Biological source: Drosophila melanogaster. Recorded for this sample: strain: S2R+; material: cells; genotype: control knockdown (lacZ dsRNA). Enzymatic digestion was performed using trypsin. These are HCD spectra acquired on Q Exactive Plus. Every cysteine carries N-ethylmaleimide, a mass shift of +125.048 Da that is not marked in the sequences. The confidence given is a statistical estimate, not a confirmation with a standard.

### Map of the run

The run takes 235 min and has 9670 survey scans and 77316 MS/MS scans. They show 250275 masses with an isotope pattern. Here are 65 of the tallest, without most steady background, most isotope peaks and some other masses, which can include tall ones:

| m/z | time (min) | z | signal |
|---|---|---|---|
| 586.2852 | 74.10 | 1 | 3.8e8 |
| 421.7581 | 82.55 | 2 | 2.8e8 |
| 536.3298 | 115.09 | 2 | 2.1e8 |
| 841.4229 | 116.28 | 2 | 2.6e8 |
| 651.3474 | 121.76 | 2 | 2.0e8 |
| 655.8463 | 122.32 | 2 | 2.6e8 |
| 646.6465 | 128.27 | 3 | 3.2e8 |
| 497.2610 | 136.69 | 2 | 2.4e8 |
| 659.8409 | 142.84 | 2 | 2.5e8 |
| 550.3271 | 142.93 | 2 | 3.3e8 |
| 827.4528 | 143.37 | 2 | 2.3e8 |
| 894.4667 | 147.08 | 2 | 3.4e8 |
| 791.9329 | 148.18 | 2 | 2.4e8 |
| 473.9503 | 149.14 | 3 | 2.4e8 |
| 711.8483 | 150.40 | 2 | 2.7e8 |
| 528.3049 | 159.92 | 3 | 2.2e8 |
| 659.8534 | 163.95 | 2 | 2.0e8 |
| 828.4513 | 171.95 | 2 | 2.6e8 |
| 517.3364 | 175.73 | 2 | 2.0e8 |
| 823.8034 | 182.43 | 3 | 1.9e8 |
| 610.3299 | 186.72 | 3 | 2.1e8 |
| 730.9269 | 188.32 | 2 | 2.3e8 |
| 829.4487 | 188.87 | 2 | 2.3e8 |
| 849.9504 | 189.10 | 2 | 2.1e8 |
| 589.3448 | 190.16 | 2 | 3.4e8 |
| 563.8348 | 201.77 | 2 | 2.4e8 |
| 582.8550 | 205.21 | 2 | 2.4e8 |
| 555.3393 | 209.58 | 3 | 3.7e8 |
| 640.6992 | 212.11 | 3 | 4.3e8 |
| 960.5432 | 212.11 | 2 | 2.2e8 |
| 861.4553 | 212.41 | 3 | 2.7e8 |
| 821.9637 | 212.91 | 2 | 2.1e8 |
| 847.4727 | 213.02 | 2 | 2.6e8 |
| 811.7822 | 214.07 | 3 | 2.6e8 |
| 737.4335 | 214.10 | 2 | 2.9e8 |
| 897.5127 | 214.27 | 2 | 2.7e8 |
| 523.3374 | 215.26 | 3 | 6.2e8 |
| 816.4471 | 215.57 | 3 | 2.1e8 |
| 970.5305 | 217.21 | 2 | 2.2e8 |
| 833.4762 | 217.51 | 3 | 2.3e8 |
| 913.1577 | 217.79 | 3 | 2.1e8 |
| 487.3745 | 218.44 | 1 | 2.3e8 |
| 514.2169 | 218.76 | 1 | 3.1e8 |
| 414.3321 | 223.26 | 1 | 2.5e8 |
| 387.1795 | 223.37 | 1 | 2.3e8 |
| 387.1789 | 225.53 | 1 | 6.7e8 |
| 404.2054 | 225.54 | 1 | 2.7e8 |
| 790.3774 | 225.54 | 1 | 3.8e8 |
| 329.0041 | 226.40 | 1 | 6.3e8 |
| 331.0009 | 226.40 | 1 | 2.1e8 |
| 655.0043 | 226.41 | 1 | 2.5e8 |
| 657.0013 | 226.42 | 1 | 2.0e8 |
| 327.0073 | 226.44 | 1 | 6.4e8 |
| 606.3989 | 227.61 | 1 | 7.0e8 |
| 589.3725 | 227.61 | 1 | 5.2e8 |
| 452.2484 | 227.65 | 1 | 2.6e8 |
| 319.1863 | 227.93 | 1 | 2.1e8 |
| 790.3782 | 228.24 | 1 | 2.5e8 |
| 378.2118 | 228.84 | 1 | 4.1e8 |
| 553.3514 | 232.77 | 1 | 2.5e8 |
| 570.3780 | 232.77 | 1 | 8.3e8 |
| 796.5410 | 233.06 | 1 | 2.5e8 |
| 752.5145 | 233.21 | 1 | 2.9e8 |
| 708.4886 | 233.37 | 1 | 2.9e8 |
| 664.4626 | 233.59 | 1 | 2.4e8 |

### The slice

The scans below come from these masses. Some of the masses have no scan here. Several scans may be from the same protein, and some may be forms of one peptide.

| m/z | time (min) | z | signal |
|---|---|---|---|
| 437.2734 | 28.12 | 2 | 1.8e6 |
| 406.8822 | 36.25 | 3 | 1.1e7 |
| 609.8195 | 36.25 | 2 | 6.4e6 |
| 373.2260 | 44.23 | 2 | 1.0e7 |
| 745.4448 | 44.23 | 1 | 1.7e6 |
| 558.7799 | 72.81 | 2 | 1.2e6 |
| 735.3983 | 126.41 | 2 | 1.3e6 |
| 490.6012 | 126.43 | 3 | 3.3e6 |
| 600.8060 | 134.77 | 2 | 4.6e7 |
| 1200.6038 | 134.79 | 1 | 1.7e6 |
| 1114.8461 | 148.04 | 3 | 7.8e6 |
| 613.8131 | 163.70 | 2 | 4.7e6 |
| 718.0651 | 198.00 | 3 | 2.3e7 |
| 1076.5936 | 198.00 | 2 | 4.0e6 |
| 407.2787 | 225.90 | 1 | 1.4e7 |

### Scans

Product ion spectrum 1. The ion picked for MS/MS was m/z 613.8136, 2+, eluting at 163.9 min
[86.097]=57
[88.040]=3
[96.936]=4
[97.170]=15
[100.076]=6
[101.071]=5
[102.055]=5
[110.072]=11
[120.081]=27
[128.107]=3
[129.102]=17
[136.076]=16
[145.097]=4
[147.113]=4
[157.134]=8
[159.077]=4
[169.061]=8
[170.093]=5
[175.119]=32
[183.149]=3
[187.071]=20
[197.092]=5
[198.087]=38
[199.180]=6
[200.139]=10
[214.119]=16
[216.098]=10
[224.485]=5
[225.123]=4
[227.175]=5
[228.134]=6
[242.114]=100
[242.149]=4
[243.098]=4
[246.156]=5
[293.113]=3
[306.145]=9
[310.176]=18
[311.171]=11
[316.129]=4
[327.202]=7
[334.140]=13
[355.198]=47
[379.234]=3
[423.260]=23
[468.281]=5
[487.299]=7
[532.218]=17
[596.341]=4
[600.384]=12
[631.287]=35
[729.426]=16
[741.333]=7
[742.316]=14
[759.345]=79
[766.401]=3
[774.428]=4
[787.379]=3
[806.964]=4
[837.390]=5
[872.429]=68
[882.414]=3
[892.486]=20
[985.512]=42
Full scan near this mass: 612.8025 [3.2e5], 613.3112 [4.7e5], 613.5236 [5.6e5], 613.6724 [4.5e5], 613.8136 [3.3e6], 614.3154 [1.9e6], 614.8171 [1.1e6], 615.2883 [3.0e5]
Fragment ions:
86.10,immonium L/I
100.08,a1
101.07,immonium Q
102.06,immonium E
175.12,y1
199.18,internal LL-CO
200.14,internal NL-CO
214.12,a2
227.18,internal LL
228.13,internal NL
242.11,b2
242.15,internal LQ
327.20,a3
355.20,b3
468.28,b4
532.22,y3
596.34,b5
631.29,y4
741.33,y5-H2O
742.32,y5-NH3
759.35,y5
872.43,y6
985.51,y7
Candidates, best first:
1. [Delta:H(2)C(2)]-TNLLQVCER (moderate)
Source protein: Vinculin (Vinc, O46037), if the peptide is right

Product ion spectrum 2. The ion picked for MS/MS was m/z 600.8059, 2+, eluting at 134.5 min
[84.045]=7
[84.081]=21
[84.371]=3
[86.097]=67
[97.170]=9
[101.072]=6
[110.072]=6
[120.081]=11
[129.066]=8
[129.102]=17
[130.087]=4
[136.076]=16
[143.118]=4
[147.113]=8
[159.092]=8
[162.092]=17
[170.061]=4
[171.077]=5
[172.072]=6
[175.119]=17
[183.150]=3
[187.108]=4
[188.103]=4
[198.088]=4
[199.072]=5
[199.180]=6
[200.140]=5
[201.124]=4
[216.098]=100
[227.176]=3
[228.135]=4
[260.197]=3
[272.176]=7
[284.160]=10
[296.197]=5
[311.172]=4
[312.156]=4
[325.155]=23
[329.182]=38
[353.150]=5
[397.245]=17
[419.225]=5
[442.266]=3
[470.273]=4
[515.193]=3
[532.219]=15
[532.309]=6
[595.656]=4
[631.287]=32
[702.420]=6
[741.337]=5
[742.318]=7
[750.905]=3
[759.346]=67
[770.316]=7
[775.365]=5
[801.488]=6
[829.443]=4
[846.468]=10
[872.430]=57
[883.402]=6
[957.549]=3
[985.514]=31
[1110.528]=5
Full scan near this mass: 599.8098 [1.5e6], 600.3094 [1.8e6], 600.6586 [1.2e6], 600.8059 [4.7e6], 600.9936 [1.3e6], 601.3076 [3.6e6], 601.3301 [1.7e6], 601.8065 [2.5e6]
Fragment ions:
84.05,immonium E-H2O
86.10,immonium L/I
101.07,immonium Q
175.12,y1
188.10,a2
198.09,b2-H2O
199.07,b2-NH3
199.18,internal LL-CO
200.14,internal NL-CO
216.10,b2
227.18,internal LL
228.14,internal NL
311.17,b3-H2O
312.16,b3-NH3
329.18,b3
442.27,b4
515.19,y3-NH3
532.22,y3
631.29,y4
741.34,y5-H2O
742.32,y5-NH3
759.35,y5
872.43,y6
985.51,y7
Candidates, best first:
1. TNLLQVCER (very strong)
Source protein: Vinculin (Vinc, O46037)

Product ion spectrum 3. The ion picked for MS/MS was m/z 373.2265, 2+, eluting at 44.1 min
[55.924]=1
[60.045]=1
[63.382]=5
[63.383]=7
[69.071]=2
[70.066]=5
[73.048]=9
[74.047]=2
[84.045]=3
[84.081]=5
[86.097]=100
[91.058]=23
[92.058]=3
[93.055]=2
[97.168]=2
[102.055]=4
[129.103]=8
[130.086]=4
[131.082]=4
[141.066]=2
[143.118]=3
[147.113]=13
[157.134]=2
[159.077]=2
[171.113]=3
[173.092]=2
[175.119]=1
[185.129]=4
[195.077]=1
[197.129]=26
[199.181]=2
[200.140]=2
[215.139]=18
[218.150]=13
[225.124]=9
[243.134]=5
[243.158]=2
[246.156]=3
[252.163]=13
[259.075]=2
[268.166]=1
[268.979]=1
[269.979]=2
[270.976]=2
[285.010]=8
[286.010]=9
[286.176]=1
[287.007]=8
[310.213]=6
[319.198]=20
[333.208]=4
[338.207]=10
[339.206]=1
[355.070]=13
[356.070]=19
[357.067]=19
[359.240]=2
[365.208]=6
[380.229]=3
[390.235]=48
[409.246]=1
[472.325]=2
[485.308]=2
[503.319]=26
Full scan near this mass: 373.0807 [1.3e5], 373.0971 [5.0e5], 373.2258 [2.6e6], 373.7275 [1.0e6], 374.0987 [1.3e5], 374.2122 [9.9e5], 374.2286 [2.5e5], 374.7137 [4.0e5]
Fragment ions:
84.05,immonium E-H2O
84.08,immonium K-NH3
86.10,immonium L/I
102.06,a1
129.10,y1-H2O
130.09,y1-NH3
147.11,y1
157.13,internal IA-CO
173.09,internal AT
185.13,internal IA
200.14,y2-H2O
215.14,a2
218.15,y2
225.12,b2-H2O
243.13,b2
243.16,y5-H2O 2+
252.16,y5 2+
268.17,internal IAT-H2O
286.18,internal IAT
319.20,y3
338.21,b3-H2O
390.24,y4
409.25,b4-H2O
485.31,y5-H2O
503.32,y5
Candidates, best first:
1. ELIATAK (very strong)
Source protein: Vinculin (Vinc, O46037)

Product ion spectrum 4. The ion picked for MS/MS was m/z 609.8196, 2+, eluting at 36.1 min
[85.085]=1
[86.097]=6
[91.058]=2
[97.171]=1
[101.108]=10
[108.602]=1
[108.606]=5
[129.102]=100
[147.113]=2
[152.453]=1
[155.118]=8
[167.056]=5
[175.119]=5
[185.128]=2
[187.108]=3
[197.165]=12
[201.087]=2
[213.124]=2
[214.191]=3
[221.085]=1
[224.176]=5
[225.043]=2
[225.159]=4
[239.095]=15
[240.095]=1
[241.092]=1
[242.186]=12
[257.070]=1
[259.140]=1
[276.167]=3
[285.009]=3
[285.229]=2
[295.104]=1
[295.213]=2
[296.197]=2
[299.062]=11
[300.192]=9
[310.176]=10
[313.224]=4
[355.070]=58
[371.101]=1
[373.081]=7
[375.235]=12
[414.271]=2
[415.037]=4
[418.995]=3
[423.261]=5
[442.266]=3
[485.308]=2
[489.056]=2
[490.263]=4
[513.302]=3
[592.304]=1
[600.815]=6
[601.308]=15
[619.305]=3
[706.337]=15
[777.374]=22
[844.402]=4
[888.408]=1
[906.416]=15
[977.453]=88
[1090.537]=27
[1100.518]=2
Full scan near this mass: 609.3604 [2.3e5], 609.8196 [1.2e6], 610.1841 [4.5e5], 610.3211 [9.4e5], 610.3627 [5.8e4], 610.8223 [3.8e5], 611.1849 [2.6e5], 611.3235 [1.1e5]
Fragment ions:
86.10,immonium L/I
101.11,a1
175.12,y1
185.13,internal IA
201.09,internal AE
214.19,a2
224.18,b2-H2O
225.16,b2-NH3
242.19,b2
259.14,y2-NH3
276.17,y2
285.23,a3
295.21,b3-H2O
296.20,b3-NH3
313.22,b3
375.24,y3
414.27,a4
442.27,b4
485.31,a5
490.26,y4
513.30,b5
600.82,p-H2O 2+
601.31,p-NH3 2+
619.31,y5
706.34,y6
777.37,y7
844.40,b8
888.41,y8-H2O
906.42,y8
977.45,y9
1090.54,y10
Candidates, best first:
1. KIAEASEDVTR (very strong)
Source protein: Vinculin (Vinc, O46037)

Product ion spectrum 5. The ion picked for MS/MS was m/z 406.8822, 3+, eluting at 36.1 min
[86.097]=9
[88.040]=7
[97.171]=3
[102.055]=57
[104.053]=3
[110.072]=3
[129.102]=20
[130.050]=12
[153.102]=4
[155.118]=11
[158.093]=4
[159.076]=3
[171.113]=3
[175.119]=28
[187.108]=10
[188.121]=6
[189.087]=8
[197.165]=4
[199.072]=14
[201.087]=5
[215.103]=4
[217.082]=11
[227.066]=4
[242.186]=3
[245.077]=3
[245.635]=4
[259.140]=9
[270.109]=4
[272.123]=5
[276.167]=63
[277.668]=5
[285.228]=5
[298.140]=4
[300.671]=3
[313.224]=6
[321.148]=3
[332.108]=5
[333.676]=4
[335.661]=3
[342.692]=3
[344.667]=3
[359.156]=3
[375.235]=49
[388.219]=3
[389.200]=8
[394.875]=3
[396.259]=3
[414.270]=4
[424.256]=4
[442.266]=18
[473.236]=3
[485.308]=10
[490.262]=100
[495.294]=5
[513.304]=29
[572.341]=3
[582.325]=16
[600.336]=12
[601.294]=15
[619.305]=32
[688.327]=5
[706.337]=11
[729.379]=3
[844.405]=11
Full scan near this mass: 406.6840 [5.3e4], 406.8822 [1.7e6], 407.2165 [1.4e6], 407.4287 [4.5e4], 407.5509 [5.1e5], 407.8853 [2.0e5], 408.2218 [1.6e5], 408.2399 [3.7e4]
Same neutral mass as scan 4, at another charge and at about the same time. Shared peaks include scan 4's b5, b8, y1, y2, y3, y4, y5 and y6.
Fragment ions:
86.10,immonium L/I
88.04,immonium D
102.06,immonium E
158.09,y1-NH3
159.08,internal AS
175.12,y1
187.11,internal DV-CO
188.12,y3 2+
189.09,internal SE-CO
199.07,internal SE-H2O
201.09,internal AE
215.10,internal DV
217.08,internal SE
227.07,internal ED-H2O
242.19,b2
245.08,internal ED
245.64,y4 2+
259.14,y2-NH3
272.12,internal AEA
276.17,y2
285.23,a3
300.67,b6 2+
313.22,b3
332.11,internal SED
344.67,y6-H2O 2+
359.16,internal AEAS
375.24,y3
414.27,a4
424.26,b4-H2O
442.27,b4
473.24,y4-NH3
485.31,a5
490.26,y4
495.29,b5-H2O
513.30,b5
572.34,a6
582.33,b6-H2O
600.34,b6
601.29,y5-H2O
619.31,y5
688.33,y6-H2O
706.34,y6
729.38,b7
844.41,b8
Candidates, best first:
1. KIAEASEDVTR (very strong)
Source protein: Vinculin (Vinc, O46037)

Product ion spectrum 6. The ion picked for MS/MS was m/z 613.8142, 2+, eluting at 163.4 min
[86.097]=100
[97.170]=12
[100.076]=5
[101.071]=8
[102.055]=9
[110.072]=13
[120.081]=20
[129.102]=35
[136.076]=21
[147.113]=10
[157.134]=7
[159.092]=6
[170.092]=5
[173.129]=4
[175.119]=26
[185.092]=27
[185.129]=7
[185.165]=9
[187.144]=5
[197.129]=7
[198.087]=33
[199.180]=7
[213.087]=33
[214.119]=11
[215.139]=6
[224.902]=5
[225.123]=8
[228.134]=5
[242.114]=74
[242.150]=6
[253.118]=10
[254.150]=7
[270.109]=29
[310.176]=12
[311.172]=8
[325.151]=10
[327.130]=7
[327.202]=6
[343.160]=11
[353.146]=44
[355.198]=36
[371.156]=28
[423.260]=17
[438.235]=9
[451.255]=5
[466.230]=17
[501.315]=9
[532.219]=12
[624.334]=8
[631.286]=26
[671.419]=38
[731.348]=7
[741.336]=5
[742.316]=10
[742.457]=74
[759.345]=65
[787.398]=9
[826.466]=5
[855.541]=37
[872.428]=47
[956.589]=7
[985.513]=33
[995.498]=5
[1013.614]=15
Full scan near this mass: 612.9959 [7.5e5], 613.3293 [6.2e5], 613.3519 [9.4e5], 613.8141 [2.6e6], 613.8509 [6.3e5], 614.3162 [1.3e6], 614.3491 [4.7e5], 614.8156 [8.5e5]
Against scan 2, this peptide measures about 26.02 Da heavier. Recurring here: scan 2's y1, y3, y4, y5, y6 and y7. Shifted by that mass: that scan's b2 to 242.11, b3 to 355.20.
Fragment ions:
86.10,immonium L/I
100.08,a1
101.07,immonium Q
102.06,immonium E
175.12,y1
214.12,a2
242.11,b2
327.20,a3
355.20,b3
451.26,b4-NH3
532.22,y3
631.29,y4
741.34,y5-H2O
742.32,y5-NH3
759.35,y5
872.43,y6
985.51,y7
Candidates, best first:
1. [Delta:H(2)C(2)]-TNLLQVCER (moderate)
Source protein: Vinculin (Vinc, O46037), if the peptide is right

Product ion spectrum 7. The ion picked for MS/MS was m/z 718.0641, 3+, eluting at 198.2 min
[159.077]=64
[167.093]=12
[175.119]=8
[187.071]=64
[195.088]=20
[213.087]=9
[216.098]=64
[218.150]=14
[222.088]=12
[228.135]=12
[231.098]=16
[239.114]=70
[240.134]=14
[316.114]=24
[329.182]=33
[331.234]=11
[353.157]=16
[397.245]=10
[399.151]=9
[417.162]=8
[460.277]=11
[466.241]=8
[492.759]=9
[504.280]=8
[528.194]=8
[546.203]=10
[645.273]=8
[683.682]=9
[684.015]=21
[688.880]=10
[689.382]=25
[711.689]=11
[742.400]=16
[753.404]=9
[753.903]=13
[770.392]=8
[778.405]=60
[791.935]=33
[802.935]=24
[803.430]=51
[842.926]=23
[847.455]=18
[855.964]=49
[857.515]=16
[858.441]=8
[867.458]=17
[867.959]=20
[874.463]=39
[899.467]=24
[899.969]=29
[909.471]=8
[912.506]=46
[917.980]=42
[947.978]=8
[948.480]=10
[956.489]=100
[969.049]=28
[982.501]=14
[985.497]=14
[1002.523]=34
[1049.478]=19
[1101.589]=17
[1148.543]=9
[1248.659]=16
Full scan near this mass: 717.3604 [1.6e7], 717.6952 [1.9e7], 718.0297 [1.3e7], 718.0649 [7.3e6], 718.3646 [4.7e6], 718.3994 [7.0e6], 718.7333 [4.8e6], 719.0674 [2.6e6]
Fragment ions:
216.10,b2
329.18,b3
742.40,y12 2+
791.94,y13 2+
847.46,y14-NH3 2+
855.96,y14 2+
857.52,y8
874.46,b15-NH3 2+
912.51,y15 2+
969.05,y16 2+
Candidates, best first:
1. TNLLQVCERIPTIGTQLK (strong)
Source protein: Vinculin (Vinc, O46037)
Likely co-fragmented peptide: DAETEVEKFVQANTQELAK, 3+, precursor 717.36. Ions: b2 187.07, y2 218.15, b3 316.11, y3 331.23, b4 417.16, y4 460.28, b5 546.20, b6 645.27, y6 689.38, y7 803.43, y9 1002.52, b9 1049.48, y10 1101.59, b10 1148.54, y11 1248.66

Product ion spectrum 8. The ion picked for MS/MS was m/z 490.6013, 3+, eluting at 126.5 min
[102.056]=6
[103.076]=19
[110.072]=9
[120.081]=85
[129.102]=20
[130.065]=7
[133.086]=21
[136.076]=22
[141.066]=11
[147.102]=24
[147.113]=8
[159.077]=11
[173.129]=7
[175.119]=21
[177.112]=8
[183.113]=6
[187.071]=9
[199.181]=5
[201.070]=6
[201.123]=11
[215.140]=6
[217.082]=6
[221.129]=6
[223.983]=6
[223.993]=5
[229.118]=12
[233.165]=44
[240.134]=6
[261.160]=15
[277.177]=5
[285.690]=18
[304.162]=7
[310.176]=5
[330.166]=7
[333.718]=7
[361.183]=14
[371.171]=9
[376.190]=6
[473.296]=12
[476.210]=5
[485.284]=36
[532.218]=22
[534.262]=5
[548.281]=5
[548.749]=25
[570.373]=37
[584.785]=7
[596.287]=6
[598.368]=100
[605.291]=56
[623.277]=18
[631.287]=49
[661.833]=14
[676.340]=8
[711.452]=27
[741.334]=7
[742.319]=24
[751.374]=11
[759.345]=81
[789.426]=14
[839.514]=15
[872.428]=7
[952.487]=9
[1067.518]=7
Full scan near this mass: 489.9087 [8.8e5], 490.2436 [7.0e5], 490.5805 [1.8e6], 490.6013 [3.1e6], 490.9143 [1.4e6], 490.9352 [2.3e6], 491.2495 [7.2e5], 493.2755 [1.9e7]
Relative to scan 2, the neutral mass is about 269.18 Da heavier. Shared peaks include that scan's y1, y3, y4, y5 and y6. Moved by the same mass: scan 2's b2 to 485.28 (b4 here), b3 to 598.37 (b5 here), b4 to 711.45 (b6 here).
Fragment ions:
102.06,immonium E
175.12,y1
304.16,y2
371.17,y5-H2O 2+
485.28,b4
532.22,y3
570.37,a5
598.37,b5
631.29,y4
711.45,b6
741.33,y5-H2O
742.32,y5-NH3
759.35,y5
839.51,b7
872.43,y6
Candidates, best first:
1. IRTNLLQVCER (very strong)
Source protein: Vinculin (Vinc, O46037)
Likely co-fragmented peptide: FLLDTEKFDGER, 3+, precursor 490.58. Ions: b2 261.16, y3 361.18, y4 476.21, y5 623.28, y6 751.37

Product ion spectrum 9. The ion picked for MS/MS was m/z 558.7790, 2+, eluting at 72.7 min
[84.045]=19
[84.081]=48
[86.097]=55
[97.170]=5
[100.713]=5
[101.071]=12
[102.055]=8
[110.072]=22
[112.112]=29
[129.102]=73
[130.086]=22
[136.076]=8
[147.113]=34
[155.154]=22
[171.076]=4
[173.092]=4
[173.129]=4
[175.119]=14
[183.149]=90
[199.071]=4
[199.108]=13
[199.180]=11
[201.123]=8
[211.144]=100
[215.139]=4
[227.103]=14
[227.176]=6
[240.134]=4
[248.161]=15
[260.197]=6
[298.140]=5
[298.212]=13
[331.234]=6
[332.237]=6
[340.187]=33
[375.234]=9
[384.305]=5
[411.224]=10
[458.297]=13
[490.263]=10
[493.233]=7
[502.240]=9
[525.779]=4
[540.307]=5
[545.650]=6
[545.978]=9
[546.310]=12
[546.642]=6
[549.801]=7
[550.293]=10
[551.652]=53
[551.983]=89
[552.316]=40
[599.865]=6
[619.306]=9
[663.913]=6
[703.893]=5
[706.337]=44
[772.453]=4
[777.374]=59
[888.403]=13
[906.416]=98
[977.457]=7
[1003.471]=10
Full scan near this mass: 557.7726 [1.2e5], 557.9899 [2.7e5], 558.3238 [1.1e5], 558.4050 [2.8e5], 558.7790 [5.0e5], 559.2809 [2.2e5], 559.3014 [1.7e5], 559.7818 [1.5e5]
Compared with scan 4, this peptide measures about 102.08 Da lighter. The peaks in common include that scan's y1, y3, y4, y5, y6, y7, y8 and y9. Shifted by that mass: scan 4's b3 to 211.14 (b2 here), b4 to 340.19 (b3 here), b5 to 411.22 (b4 here).
Fragment ions:
84.05,immonium E-H2O
86.10,immonium L/I
102.06,immonium E
112.11,a1
173.13,internal VT-CO
175.12,y1
183.15,a2
201.12,internal VT
211.14,b2
340.19,b3
375.23,y3
411.22,b4
490.26,y4
619.31,y5
706.34,y6
777.37,y7
888.40,y8-H2O
906.42,y8
977.46,y9
Candidates, best first:
1. [Delta:H(2)C(2)]-IAEASEDVTR (moderate)
Source protein: Vinculin (Vinc, O46037), if the peptide is right

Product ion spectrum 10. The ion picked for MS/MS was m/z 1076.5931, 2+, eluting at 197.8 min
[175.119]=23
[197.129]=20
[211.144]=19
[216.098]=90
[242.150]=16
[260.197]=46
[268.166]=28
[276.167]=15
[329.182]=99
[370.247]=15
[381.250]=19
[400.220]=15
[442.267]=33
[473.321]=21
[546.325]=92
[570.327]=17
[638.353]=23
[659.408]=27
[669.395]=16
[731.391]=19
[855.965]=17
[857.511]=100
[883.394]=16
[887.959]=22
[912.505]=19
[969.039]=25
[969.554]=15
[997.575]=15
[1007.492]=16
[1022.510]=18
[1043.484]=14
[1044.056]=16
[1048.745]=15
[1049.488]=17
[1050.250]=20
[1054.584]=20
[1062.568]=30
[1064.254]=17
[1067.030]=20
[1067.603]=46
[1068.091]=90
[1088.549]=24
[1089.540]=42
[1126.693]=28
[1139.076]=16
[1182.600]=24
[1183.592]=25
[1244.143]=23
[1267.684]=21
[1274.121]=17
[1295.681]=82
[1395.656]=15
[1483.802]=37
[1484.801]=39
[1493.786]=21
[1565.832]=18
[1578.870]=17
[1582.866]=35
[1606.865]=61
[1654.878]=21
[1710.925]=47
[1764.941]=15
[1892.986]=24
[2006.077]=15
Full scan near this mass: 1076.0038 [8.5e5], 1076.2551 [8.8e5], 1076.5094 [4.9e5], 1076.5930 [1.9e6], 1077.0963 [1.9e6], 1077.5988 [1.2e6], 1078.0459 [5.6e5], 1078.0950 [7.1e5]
Same neutral mass as scan 7, at another charge and at about the same time. The peaks in common include that scan's b2, b3, y8, y14 2+ and y15 2+.
Fragment ions:
211.14,internal IP
216.10,b2
242.15,internal LQ
260.20,y2
329.18,b3
370.25,y3-H2O
400.22,internal IGTQ
442.27,b4
546.33,y5
570.33,b5
659.41,y6
669.40,b6
855.97,y14 2+
857.51,y8
912.51,y15 2+
1068.09,p-NH3 2+
1126.69,y10
1182.60,b9
1267.68,a10
1295.68,b10
1483.80,y12
1484.80,y12 isotope
1493.79,b12
1565.83,y13-NH3
1578.87,a13
1582.87,y13
1606.87,b13
1710.93,y14
1764.94,b15
1892.99,b16
2006.08,b17
Candidates, best first:
1. TNLLQVCERIPTIGTQLK (very strong)
Source protein: Vinculin (Vinc, O46037)

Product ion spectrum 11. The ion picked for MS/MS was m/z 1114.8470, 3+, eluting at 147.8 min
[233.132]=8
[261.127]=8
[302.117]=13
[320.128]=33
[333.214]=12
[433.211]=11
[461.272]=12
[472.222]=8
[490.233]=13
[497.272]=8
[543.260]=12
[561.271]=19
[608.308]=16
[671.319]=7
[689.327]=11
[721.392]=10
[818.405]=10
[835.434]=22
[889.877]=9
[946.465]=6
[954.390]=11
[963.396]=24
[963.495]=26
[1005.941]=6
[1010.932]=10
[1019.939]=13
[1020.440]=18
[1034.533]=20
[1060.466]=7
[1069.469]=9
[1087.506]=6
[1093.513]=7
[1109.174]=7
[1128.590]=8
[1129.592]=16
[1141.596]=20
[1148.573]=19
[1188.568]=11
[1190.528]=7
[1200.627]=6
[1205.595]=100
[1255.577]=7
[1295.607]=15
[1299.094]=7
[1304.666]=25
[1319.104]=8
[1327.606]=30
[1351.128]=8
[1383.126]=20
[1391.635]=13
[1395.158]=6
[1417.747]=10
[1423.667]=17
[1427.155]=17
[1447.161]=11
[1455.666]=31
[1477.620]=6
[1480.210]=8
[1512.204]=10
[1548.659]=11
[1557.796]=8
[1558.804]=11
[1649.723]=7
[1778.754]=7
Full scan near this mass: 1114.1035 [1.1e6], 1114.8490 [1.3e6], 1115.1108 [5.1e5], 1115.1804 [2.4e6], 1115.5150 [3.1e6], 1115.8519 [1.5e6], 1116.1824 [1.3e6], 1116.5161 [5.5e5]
Fragment ions:
233.13,internal M[Oxidation]L-CO
261.13,internal M[Oxidation]L
302.12,b3-H2O
320.13,b3
333.21,y3
433.21,b4
461.27,y4
472.22,b5-H2O
490.23,b5
497.27,b6-CH4SO
543.26,b6-H2O
561.27,b6
671.32,b7-H2O
689.33,b7
889.88,b17 2+
1093.51,p-CH4SO 3+
1109.17,p-NH3 3+
1255.58,y22 2+
1299.09,y23 2+
1319.10,y24-NH3 2+
1327.61,y24 2+
1383.13,y25-NH3 2+
1391.64,y25 2+
1427.16,y26 2+
1447.16,y27-NH3 2+
1455.67,y27 2+
1477.62,b14
1512.20,y28 2+
1548.66,b15
1778.75,b17
Candidates, best first:
1. ATM[Oxidation]LGAQGSDEDREATEMLVGNAQNLM[Dioxidation]QSVK (very weak)
2. ATM[Oxidation]LGAQGSDEDREATEM[Dioxidation]LVGNAQNLMQSVK (very weak)
Source protein: Vinculin (Vinc, O46037), if the peptide is right

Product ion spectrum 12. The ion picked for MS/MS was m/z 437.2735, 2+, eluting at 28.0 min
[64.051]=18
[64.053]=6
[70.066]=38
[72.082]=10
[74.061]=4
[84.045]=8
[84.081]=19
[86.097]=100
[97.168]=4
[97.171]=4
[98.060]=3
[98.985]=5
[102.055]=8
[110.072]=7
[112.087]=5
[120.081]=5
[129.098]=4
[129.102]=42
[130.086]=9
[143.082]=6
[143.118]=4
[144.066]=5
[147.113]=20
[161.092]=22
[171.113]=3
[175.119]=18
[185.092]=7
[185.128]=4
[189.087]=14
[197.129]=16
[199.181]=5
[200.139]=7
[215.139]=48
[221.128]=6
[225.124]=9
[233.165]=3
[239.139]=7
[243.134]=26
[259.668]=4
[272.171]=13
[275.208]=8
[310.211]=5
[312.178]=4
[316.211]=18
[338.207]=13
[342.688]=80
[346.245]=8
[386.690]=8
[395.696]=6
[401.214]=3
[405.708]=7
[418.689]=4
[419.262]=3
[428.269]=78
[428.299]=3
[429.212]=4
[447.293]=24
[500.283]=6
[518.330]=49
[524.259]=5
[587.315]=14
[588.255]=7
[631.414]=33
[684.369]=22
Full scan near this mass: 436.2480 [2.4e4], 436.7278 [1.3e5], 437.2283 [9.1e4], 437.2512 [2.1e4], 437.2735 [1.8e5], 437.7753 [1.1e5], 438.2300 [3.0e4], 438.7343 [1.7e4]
Against scan 3, this peptide measures about 128.09 Da heavier. Recurring here: that scan's b2 and y1. Shifted by that mass, divided by the ion's charge: scan 3's y2 to 346.25 (y3 here), y3 to 447.29 (y4 here), y4 to 518.33 (y5 here), y5 to 631.41 (y6 here), y5 2+ to 316.21 (y6 2+ here).
Fragment ions:
74.06,immonium T
84.05,immonium E-H2O
84.08,immonium K-NH3
86.10,immonium L/I
102.06,a1
129.10,y1-H2O
130.09,y1-NH3
147.11,y1
185.13,internal IA
200.14,internal AK
215.14,a2
225.12,b2-H2O
243.13,b2
259.67,y5 2+
275.21,y2
316.21,y6 2+
338.21,b3-H2O
346.25,y3
428.27,p-H2O 2+
447.29,y4
518.33,y5
631.41,y6
Candidates, best first:
1. ELIATAKK (very strong)
Source protein: Vinculin (Vinc, O46037)
Likely co-fragmented peptide: TSPSVEPR, 2+, precursor 436.73. Ions: y1 175.12, b2 189.09, y2 272.17, y3 401.21, y4 500.28, y5 587.32, y6 684.37

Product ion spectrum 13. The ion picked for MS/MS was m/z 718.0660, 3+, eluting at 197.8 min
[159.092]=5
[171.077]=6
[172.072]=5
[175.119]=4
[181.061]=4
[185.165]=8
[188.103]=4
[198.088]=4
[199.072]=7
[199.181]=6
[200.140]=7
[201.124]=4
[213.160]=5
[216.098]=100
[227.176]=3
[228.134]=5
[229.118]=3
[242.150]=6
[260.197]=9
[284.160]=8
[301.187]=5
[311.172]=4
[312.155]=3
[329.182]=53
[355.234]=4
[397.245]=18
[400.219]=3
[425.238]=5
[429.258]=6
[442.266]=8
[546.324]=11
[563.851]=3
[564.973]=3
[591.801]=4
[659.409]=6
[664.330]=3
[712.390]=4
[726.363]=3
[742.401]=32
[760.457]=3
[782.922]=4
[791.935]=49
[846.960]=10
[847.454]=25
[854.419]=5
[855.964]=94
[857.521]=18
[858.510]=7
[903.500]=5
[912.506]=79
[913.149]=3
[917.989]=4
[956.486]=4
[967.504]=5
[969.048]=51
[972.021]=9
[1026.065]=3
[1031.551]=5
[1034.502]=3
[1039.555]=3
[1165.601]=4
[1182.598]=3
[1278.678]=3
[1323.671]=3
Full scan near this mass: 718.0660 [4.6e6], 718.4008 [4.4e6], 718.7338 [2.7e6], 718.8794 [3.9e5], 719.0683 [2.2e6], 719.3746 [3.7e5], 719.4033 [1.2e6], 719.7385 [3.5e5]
The same neutral mass as scan 10, at another charge and at about the same time. The peaks in common include scan 10's b3, b4, b9, y2, y5, y6, y14 2+ and y15 2+.
Fragment ions:
188.10,a2
198.09,b2-H2O
199.07,b2-NH3
199.18,internal LL-CO
200.14,internal NL-CO
216.10,b2
227.18,internal LL
228.13,internal NL
242.15,internal LQ
260.20,y2
301.19,a3
311.17,b3-H2O
312.16,b3-NH3
329.18,b3
355.23,internal LLQ
400.22,internal IGTQ
425.24,b4-NH3
429.26,y8 2+
442.27,b4
546.32,y5
563.85,y10 2+
591.80,b9 2+
659.41,y6
712.39,p-NH3 3+
742.40,y12 2+
760.46,y7
782.92,y13-H2O 2+
791.94,y13 2+
846.96,y14-H2O 2+
847.45,y14-NH3 2+
855.96,y14 2+
903.50,y15-H2O 2+
912.51,y15 2+
969.05,y16 2+
1026.07,y17 2+
1182.60,b9
Candidates, best first:
1. TNLLQVCERIPTIGTQLK (very strong)
Source protein: Vinculin (Vinc, O46037)

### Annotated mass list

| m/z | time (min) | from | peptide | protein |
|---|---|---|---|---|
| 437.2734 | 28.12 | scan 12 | ELIATAKK | Vinc |
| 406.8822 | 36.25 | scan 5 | KIAEASEDVTR | Vinc |
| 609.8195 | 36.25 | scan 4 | KIAEASEDVTR | Vinc |
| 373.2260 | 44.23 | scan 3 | ELIATAK | Vinc |
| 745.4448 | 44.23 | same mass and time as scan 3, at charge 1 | ELIATAK | Vinc |
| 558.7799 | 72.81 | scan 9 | [Delta:H(2)C(2)]-IAEASEDVTR (uncertain) | Vinc, if the peptide is right |
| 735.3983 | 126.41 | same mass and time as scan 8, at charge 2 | IRTNLLQVCER | Vinc |
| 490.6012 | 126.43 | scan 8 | IRTNLLQVCER | Vinc |
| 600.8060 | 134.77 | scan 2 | TNLLQVCER | Vinc |
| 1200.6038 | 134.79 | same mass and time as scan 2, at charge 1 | TNLLQVCER | Vinc |
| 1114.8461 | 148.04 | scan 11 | ATM[Oxidation]LGAQGSDEDREATEMLVGNAQNLM[Dioxidation]QSVK (only a guess) | Vinc, if the peptide is right |
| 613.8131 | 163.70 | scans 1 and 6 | [Delta:H(2)C(2)]-TNLLQVCER (uncertain) | Vinc, if the peptide is right |
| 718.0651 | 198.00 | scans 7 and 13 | TNLLQVCERIPTIGTQLK | Vinc |
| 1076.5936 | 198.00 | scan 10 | TNLLQVCERIPTIGTQLK | Vinc |
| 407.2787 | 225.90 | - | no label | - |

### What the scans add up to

- Scans 2, 3, 4, 5, 7, 8, 10, 12 and 13: 6 peptides of Vinculin (Vinc, O46037). These scans cover residues 841-858 and 872-891 of its 961 residues. Scans 1, 6, 9 and 11 may belong here too.